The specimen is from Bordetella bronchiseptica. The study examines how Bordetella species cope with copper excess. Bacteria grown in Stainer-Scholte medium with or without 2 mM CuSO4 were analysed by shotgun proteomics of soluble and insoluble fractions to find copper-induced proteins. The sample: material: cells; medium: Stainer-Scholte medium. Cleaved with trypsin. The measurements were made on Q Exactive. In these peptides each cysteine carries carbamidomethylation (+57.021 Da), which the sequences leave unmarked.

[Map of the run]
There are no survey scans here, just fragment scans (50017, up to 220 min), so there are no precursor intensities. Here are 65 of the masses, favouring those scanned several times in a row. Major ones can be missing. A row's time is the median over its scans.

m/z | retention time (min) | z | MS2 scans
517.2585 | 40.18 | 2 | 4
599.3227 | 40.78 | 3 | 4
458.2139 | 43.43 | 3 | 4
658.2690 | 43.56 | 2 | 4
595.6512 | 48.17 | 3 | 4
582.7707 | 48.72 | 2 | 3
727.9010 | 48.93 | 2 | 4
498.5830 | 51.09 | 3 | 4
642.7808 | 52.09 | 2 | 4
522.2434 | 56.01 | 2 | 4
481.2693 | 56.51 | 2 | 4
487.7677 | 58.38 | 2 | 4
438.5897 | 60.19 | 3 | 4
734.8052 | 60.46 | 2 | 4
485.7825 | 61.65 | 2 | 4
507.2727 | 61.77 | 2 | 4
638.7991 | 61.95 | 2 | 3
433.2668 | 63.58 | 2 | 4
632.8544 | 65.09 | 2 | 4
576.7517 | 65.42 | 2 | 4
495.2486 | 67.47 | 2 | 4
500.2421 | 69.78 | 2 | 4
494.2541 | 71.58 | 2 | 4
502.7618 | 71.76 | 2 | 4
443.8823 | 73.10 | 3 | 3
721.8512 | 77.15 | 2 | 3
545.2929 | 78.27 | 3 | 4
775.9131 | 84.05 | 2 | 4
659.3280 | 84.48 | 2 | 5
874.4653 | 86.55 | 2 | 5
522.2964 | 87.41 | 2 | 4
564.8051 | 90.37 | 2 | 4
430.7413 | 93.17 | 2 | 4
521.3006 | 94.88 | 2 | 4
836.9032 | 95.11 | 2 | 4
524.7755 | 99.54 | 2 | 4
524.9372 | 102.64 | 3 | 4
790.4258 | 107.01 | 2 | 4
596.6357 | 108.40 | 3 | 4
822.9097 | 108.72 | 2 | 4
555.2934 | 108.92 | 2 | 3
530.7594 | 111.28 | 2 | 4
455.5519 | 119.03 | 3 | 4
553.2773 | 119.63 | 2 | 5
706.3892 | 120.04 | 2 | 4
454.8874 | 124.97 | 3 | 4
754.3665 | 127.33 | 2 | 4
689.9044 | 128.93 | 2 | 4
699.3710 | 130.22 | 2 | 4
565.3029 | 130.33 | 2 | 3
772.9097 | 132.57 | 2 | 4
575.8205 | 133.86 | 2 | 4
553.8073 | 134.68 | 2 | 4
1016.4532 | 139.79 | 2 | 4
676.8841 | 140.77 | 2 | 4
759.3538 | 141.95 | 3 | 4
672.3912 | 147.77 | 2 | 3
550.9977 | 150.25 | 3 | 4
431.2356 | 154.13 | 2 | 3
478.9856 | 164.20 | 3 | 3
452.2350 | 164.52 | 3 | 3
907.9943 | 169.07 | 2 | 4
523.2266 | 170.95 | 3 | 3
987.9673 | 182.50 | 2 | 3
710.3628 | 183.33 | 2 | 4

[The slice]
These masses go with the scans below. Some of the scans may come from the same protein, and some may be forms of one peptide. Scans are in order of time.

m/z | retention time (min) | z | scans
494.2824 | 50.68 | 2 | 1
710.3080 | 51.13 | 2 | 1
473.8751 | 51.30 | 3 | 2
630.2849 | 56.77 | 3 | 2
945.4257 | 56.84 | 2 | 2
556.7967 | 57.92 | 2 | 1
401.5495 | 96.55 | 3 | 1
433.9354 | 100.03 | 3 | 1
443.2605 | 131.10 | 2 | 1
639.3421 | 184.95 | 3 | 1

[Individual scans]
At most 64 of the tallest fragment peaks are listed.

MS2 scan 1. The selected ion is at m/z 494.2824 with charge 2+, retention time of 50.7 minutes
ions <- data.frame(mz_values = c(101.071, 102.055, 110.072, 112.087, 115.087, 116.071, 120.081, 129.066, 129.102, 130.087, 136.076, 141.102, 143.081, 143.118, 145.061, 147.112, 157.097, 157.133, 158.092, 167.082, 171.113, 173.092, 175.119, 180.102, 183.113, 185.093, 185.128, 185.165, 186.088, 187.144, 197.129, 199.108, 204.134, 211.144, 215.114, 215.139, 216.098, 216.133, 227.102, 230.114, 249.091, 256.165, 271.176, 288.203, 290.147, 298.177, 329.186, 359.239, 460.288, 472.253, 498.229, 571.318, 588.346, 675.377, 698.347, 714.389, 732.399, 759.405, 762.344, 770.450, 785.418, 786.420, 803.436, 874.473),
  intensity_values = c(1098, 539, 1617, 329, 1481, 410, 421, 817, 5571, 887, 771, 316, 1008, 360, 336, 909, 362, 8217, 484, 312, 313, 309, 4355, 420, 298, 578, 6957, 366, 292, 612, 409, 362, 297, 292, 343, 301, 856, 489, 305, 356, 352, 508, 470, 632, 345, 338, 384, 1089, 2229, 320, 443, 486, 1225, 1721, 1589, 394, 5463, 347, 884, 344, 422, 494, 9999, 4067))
Fragment matches:
- 101.071: Q immonium
- 112.087: R-NH3 immonium
- 115.087: int. AA-CO
- 129.066: int. AG
- 143.081: int. AA
- 145.061: int. GS
- 157.133: a2
- 158.092: y1-NH3
- 173.092: int. TA
- 175.119: y1
- 185.128: b2
- 216.098: int. SQ
- 230.114: int. QT
- 256.165: b3
- 271.176: y2-NH3
- 288.203: y2
- 329.186: y6-H2O²⁺
- 359.239: y3
- 460.288: y4
- 571.318: y5-NH3
- 588.346: y5
- 675.377: y6
- 714.389: y7-H2O
- 732.399: y7
- 785.418: y8-H2O
- 803.436: y8
- 874.473: y9
Putative IDs:
1. LAAGSQTAIR (99%)

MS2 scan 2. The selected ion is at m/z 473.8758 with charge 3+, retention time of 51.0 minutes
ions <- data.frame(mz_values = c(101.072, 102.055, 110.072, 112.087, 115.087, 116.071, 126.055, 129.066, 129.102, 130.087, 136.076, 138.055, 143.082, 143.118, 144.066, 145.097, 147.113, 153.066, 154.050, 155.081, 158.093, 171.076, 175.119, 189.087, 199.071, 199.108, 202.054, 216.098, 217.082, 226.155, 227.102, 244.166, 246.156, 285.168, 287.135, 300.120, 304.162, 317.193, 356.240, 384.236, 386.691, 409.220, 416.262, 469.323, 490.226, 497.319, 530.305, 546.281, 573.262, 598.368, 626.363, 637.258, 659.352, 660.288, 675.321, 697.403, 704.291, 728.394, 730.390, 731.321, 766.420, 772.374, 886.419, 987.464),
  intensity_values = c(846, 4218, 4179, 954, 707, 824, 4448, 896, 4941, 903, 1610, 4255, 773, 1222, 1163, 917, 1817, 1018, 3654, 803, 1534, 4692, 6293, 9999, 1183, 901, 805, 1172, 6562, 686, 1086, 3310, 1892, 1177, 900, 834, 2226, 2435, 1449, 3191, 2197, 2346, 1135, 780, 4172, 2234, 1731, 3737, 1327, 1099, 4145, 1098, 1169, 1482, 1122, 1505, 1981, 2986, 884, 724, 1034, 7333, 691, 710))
Fragment matches:
- 102.055: E immonium
- 110.072: H immonium
- 112.087: R-NH3 immonium
- 136.076: Y immonium
- 158.093: y1-NH3
- 175.119: y1
- 189.087: a2
- 199.071: b2-H2O
- 217.082: b2
- 246.156: y2
- 300.120: b3-H2O
- 386.691: y6²⁺
- 409.220: y3
- 546.281: y4
- 675.321: y5
- 772.374: y6
- 886.419: y7
- 987.464: y8
Putative IDs:
1. SETDTNPEHYAR (99%)
Probably mixed in: RQVLEASM[+15.9949]GEER (3+, m/z 474.23): b2 285.168, y2 304.162, b3 384.236, y4 490.226, b4 497.319, b5 626.363, y5 637.258, b6 697.403

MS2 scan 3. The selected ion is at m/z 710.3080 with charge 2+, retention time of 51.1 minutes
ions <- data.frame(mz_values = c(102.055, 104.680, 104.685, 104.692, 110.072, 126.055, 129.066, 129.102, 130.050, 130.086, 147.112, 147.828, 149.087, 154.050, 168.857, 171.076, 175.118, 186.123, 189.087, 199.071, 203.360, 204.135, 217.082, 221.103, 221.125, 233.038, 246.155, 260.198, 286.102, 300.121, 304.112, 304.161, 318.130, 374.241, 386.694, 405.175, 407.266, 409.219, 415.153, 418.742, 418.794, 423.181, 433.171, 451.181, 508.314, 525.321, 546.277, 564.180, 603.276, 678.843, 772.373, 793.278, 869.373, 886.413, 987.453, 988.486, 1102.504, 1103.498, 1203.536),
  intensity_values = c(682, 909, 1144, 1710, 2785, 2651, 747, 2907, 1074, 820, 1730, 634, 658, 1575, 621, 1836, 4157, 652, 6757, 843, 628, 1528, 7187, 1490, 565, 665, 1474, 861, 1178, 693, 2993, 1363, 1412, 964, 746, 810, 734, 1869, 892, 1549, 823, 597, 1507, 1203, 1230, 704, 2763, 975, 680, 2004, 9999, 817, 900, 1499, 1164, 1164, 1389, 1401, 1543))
The same neutral mass as scan 2, in a different charge state and at about the same time. Shared peaks include that scan's y1, y2, y3, y4, y6, y6²⁺, y7 and y8.
Fragment matches:
- 102.055: E immonium
- 110.072: H immonium
- 175.118: y1
- 189.087: a2
- 199.071: b2-H2O
- 217.082: b2
- 246.155: y2
- 300.121: b3-H2O
- 318.130: b3
- 386.694: y6²⁺
- 409.219: y3
- 546.277: y4
- 772.373: y6
- 886.413: y7
- 987.453: y8
- 1102.504: y9
- 1103.498: y9 13C
- 1203.536: y10
Putative IDs:
1. SETDTNPEHYAR (99%)

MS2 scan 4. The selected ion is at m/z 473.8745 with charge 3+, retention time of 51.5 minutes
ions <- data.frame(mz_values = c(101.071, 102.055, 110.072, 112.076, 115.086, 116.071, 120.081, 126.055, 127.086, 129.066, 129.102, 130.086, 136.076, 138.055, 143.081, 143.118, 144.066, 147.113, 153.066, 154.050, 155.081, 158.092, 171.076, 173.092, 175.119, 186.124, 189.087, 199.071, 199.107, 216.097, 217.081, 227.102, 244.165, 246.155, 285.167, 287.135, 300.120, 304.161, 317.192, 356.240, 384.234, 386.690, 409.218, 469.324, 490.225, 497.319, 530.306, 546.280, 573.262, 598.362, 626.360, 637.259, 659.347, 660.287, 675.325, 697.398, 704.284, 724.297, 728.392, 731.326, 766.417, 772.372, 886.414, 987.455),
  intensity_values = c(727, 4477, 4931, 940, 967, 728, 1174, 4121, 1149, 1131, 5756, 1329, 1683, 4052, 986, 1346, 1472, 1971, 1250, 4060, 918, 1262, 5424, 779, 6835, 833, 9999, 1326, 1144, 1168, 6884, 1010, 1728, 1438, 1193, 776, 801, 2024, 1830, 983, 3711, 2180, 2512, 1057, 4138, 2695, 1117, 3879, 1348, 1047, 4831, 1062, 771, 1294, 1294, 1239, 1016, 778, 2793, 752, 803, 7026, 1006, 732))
The same neutral mass as scan 3, at another charge and at about the same time. Shared peaks include that scan's y1, y2, y3, y4, y6, y6²⁺, y7 and y8.
Fragment matches:
- 102.055: E immonium
- 110.072: H immonium
- 136.076: Y immonium
- 158.092: y1-NH3
- 175.119: y1
- 189.087: a2
- 199.071: b2-H2O
- 217.081: b2
- 246.155: y2
- 300.120: b3-H2O
- 386.690: y6²⁺
- 409.218: y3
- 546.280: y4
- 675.325: y5
- 772.372: y6
- 886.414: y7
- 987.455: y8
Putative IDs:
1. SETDTNPEHYAR (99%)
Probably mixed in: RQVLEASM[+15.9949]GEER (3+, m/z 474.23): b2 285.167, y2 304.161, b3 384.234, y4 490.225, b4 497.319, b5 626.360, y5 637.259, b6 697.398

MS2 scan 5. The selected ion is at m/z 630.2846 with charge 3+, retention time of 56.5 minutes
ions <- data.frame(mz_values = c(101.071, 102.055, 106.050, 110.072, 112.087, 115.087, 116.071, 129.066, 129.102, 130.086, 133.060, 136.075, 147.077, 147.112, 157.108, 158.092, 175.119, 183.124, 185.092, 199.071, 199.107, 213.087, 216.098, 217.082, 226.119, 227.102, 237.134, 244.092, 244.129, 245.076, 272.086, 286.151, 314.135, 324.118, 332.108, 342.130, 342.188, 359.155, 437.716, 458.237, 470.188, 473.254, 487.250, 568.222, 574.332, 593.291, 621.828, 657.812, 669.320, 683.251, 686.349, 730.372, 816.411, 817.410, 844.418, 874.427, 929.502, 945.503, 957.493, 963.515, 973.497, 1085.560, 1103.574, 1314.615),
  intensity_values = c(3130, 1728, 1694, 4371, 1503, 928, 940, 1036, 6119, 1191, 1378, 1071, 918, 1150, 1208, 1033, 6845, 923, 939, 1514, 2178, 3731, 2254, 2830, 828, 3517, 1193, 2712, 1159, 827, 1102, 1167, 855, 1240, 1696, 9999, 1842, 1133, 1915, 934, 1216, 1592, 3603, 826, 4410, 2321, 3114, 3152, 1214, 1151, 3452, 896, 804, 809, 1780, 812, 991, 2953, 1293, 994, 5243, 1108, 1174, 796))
Fragment matches:
- 101.071: Q immonium
- 102.055: E immonium
- 106.050: y1
- 110.072: H immonium
- 112.087: R-NH3 immonium
- 158.092: a2
- 216.098: y2-H2O
- 217.082: y2-NH3
- 226.119: int. SGV-H2O
- 244.129: int. SGV
- 324.118: int. PDE-H2O
- 332.108: y3-NH3
- 342.130: int. PDE
- 342.188: b3
- 437.716: b9²⁺
- 470.188: int. PEDQ
- 487.250: b10²⁺
- 568.222: int. PDEPE
- 593.291: b12²⁺
- 657.812: b13²⁺
- 683.251: int. PDEPED
- 730.372: b7
- 817.410: b8
- 874.427: b9
- 945.503: a10
- 973.497: b10
- 1314.615: b13
Putative IDs:
1. ANRPGPHSGVPDEPEDQS (90%)

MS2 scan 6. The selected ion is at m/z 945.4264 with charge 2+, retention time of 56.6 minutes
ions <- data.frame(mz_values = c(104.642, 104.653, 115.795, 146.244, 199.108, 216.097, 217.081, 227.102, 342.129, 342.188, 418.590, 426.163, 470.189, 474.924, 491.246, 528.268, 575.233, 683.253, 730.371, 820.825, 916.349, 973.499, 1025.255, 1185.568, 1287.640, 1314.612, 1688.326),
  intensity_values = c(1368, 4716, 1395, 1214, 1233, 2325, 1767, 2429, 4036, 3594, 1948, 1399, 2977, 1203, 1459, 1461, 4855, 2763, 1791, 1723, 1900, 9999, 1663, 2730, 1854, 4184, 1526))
Fragment matches:
- 199.108: int. EP-CO
- 216.097: y2-H2O
- 217.081: y2-NH3
- 227.102: int. EP
- 342.129: int. PDE
- 342.188: b3
- 470.189: int. PEDQ
- 575.233: y5
- 683.253: int. PDEPED
- 730.371: b7
- 916.349: y8
- 973.499: b10
- 1185.568: b12
- 1314.612: b13
Putative IDs:
1. ANRPGPHSGVPDEPEDQS selected as M+1 (90%)

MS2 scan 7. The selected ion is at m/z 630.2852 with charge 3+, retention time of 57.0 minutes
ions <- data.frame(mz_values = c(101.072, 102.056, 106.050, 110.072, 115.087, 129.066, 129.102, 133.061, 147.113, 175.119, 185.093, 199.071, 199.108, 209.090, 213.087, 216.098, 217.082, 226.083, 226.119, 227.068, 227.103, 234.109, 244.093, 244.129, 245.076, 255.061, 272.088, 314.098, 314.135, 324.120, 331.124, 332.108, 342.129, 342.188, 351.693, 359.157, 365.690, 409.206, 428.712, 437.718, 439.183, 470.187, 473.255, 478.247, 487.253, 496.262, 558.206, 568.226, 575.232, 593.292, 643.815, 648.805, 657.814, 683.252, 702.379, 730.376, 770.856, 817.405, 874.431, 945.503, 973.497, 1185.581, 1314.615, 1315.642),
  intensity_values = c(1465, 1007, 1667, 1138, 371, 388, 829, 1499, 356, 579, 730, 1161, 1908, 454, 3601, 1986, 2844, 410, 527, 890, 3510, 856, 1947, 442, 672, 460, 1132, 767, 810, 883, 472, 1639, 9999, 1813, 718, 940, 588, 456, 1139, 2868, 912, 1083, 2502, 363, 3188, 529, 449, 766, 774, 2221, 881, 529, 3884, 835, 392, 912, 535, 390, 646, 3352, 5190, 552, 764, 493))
The same precursor as scan 5. Recurring here: that scan's b9, b9²⁺, b10, b10²⁺, b12²⁺, b13, b13²⁺ and y1.
Fragment matches:
- 101.072: Q immonium
- 102.056: E immonium
- 106.050: y1
- 110.072: H immonium
- 185.093: int. PD-CO
- 199.108: int. EP-CO
- 213.087: int. PD
- 216.098: y2-H2O
- 217.082: y2-NH3
- 226.119: int. SGV-H2O
- 227.068: int. DE-H2O
- 227.103: int. EP
- 234.109: y2
- 244.093: int. DQ
- 244.129: int. SGV
- 245.076: int. DE
- 324.120: int. PDE-H2O
- 331.124: y3-H2O
- 332.108: y3-NH3
- 342.129: int. PDE
- 342.188: b3
- 365.690: b7²⁺
- 409.206: b8²⁺
- 428.712: b9-H2O²⁺
- 437.718: b9²⁺
- 439.183: int. PDEP
- 470.187: int. PEDQ
- 478.247: b5-H2O
- 487.253: b10²⁺
- 496.262: b5
- 558.206: y5-NH3
- 568.226: int. PDEPE
- 575.232: y5
- 593.292: b12²⁺
- 648.805: b13-H2O²⁺
- 657.814: b13²⁺
- 683.252: int. PDEPED
- 702.379: a7
- 730.376: b7
- 770.856: b15²⁺
- 817.405: b8
- 874.431: b9
- 945.503: a10
- 973.497: b10
- 1185.581: b12
- 1314.615: b13
Putative IDs:
1. ANRPGPHSGVPDEPEDQS (99%)

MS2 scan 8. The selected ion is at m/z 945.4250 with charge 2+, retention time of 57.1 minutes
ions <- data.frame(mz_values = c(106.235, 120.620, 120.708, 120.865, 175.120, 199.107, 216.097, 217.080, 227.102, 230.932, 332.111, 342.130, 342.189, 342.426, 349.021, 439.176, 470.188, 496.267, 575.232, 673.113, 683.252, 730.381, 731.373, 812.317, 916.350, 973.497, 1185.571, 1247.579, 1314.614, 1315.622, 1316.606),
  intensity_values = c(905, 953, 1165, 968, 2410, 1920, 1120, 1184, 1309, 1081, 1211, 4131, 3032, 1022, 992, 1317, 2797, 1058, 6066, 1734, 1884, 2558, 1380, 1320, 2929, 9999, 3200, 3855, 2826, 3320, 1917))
Fragment matches:
- 199.107: int. EP-CO
- 216.097: y2-H2O
- 217.080: y2-NH3
- 227.102: int. EP
- 332.111: y3-NH3
- 342.130: int. PDE
- 342.189: b3
- 470.188: int. PEDQ
- 496.267: b5
- 575.232: y5
- 683.252: int. PDEPED
- 730.381: b7
- 916.350: y8
- 973.497: b10
- 1185.571: b12
- 1314.614: b13
- 1315.622: b13 13C
Putative IDs:
1. ANRPGPHSGVPDEPEDQS selected as M+1 (90%)

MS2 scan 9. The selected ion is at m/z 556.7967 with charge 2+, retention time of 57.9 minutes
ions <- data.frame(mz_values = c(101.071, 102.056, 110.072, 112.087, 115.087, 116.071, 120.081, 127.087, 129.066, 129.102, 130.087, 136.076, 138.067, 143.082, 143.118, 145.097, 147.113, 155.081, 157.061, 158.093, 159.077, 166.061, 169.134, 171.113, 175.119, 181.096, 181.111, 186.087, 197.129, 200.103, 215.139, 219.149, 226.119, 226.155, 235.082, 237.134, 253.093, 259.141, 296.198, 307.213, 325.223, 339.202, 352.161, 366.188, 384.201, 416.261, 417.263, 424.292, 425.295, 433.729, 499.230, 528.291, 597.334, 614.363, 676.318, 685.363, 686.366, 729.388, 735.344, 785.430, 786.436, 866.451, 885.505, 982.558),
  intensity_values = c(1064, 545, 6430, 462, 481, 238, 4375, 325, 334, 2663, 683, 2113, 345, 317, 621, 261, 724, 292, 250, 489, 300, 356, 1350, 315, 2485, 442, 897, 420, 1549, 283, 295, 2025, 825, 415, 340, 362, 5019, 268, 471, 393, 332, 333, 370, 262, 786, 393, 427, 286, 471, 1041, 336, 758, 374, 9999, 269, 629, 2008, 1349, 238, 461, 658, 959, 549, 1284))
Fragment matches:
- 101.071: Q immonium
- 110.072: H immonium
- 112.087: R-NH3 immonium
- 120.081: F immonium
- 158.093: y1-NH3
- 175.119: y1
- 197.129: int. IT-H2O
- 215.139: int. IT
- 219.149: a2
- 226.119: int. PQ
- 237.134: int. VH
- 253.093: int. HD
- 259.141: y2-NH3
- 339.202: int. PQI
- 352.161: int. VHD
- 366.188: b3-H2O
- 384.201: b3
- 433.729: y7²⁺
- 499.230: b4
- 597.334: y5-NH3
- 614.363: y5
- 729.388: y6
- 866.451: y7
Putative IDs:
1. FVHDPQITR (99%)

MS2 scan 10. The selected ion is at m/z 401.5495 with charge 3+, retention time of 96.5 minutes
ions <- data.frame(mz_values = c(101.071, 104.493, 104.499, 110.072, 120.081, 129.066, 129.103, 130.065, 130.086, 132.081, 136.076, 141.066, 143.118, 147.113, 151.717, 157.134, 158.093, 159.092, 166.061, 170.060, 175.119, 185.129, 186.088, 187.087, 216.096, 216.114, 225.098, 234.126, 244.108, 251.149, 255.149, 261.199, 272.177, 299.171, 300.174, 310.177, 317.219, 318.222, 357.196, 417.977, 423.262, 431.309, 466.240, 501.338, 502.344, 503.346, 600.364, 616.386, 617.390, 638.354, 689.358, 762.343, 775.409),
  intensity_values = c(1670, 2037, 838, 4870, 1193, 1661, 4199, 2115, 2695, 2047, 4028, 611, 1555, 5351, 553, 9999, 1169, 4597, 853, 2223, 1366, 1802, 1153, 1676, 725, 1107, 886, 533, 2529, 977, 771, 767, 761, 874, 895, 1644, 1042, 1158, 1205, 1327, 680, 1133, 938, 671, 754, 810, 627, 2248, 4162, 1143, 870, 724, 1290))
Fragment matches:
- 101.071: a2
- 110.072: H immonium
- 129.066: b2
- 129.103: y1-H2O
- 130.086: y1-NH3
- 136.076: Y immonium
- 147.113: y1
- 159.092: W immonium
- 310.177: y2
- 423.262: y3
- 466.240: int. LHSQ
- 638.354: y5
- 775.409: y6
Putative IDs:
1. AGWLHSQLYK (99%)

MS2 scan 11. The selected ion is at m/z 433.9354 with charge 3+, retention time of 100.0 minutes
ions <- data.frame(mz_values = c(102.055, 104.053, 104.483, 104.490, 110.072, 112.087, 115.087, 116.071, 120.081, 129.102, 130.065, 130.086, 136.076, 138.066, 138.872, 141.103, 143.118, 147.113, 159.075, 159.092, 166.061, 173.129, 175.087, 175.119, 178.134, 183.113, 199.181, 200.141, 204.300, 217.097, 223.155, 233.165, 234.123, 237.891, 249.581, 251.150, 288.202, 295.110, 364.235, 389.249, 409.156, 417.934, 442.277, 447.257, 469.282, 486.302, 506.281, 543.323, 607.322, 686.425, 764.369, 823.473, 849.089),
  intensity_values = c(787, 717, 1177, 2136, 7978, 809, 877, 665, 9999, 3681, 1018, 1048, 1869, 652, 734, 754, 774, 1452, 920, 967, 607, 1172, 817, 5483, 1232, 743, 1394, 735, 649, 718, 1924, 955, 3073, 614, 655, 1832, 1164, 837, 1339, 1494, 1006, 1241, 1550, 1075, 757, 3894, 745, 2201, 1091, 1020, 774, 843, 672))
Fragment matches:
- 110.072: H immonium
- 112.087: R-NH3 immonium
- 175.119: y1
- 199.181: a2
- 288.202: y2
- 364.235: b3
- 389.249: y3
- 469.282: y4-NH3
- 486.302: y4
- 686.425: y6
- 823.473: y7
Putative IDs:
1. LLHIHTVPTLR (95%)

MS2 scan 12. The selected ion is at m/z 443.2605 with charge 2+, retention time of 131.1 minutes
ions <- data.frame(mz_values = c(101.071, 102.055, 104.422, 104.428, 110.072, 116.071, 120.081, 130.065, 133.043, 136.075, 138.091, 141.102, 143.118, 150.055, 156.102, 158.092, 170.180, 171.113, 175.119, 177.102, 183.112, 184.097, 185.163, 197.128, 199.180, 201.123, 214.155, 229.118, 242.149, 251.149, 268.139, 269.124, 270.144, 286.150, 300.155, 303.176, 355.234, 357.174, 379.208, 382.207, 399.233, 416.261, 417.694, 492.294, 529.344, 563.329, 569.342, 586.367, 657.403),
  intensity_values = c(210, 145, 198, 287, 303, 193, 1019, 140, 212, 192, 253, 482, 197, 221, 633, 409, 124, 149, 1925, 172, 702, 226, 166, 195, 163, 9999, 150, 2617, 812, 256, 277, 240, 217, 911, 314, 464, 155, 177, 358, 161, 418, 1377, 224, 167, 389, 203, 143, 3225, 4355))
Fragment matches:
- 101.071: Q immonium
- 143.118: int. GI-CO
- 158.092: y1-NH3
- 171.113: int. GI
- 175.119: y1
- 201.123: a2
- 214.155: int. IQ-CO
- 229.118: b2
- 242.149: int. IQ
- 286.150: y2-NH3
- 300.155: b3
- 303.176: y2
- 355.234: int. IIQ
- 357.174: b4
- 399.233: y3-NH3
- 416.261: y3
- 529.344: y4
- 569.342: y5-NH3
- 586.367: y5
- 657.403: y6
Putative IDs:
1. DLAGIIQR (99%)

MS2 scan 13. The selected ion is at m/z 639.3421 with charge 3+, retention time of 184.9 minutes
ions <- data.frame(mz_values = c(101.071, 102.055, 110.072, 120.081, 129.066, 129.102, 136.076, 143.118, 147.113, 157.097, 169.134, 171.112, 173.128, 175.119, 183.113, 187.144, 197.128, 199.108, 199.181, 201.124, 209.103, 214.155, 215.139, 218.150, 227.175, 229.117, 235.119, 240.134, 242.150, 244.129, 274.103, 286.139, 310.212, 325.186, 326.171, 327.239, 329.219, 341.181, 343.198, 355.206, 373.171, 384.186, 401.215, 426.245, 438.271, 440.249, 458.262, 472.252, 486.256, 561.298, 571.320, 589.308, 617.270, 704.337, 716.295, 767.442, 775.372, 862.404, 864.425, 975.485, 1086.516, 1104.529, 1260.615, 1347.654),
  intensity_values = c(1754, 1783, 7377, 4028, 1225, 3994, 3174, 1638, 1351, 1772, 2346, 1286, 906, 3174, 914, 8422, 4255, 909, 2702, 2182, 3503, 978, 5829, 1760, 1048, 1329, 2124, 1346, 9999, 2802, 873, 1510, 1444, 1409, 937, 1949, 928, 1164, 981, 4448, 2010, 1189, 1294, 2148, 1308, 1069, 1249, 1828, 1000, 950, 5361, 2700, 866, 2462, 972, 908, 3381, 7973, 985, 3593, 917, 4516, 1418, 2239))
Fragment matches:
- 101.071: a2
- 102.055: E immonium
- 110.072: H immonium
- 129.066: b2
- 129.102: y1-H2O
- 136.076: Y immonium
- 143.118: int. GL-CO
- 147.113: y1
- 157.097: int. GV
- 171.112: int. GL
- 187.144: int. IT-CO
- 197.128: int. IT-H2O
- 199.181: int. LI-CO
- 201.124: y2-NH3
- 209.103: int. AH
- 214.155: a3
- 215.139: int. IT
- 218.150: y2
- 227.175: int. LI
- 229.117: int. VE
- 242.150: b3
- 244.129: int. SGV
- 274.103: int. SAD
- 286.139: int. GVE
- 355.206: y3
- 373.171: int. SGVE
- 426.245: y4
- 438.271: b5-H2O
- 589.308: y5
- 704.337: y6
- 775.372: y7
- 862.404: y8
- 975.485: y9
- 1086.516: y10-H2O
- 1104.529: y10
- 1260.615: y12
- 1347.654: y13
Putative IDs:
1. AGLITLSGVELSADYAHAK (95%)

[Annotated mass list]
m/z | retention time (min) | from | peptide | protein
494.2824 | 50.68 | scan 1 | LAAGSQTAIR | Enoyl-CoA hydratase/isomerase family protein (A0ABR4RN11)
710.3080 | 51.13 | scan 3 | SETDTNPEHYAR | Enoyl-CoA hydratase/isomerase family protein (A0ABR4RN11)
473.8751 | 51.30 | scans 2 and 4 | SETDTNPEHYAR | Enoyl-CoA hydratase/isomerase family protein (A0ABR4RN11)
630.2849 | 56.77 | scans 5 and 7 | ANRPGPHSGVPDEPEDQS | rbfA
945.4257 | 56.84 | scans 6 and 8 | ANRPGPHSGVPDEPEDQS selected as M+1 | rbfA
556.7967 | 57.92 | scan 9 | FVHDPQITR | rbfA
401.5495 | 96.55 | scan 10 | AGWLHSQLYK | rbfA
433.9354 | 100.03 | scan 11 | LLHIHTVPTLR | rbfA
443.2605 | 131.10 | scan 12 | DLAGIIQR | rbfA
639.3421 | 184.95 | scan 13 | AGLITLSGVELSADYAHAK | rbfA

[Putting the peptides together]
- Scans 1, 2, 3 and 4: 2 peptides of Enoyl-CoA hydratase/isomerase family protein (L490_4414, A0ABR4RN11). These scans cover residues 2-13 and 215-224 of its 273 residues.
- Scans 5, 6, 7, 8, 9, 10, 11, 12 and 13: 6 peptides of Ribosome-binding factor A (rbfA, Q7WHG3). These scans cover residues 23-30, 37-55, 76-105 and 116-133 of its 133 residues.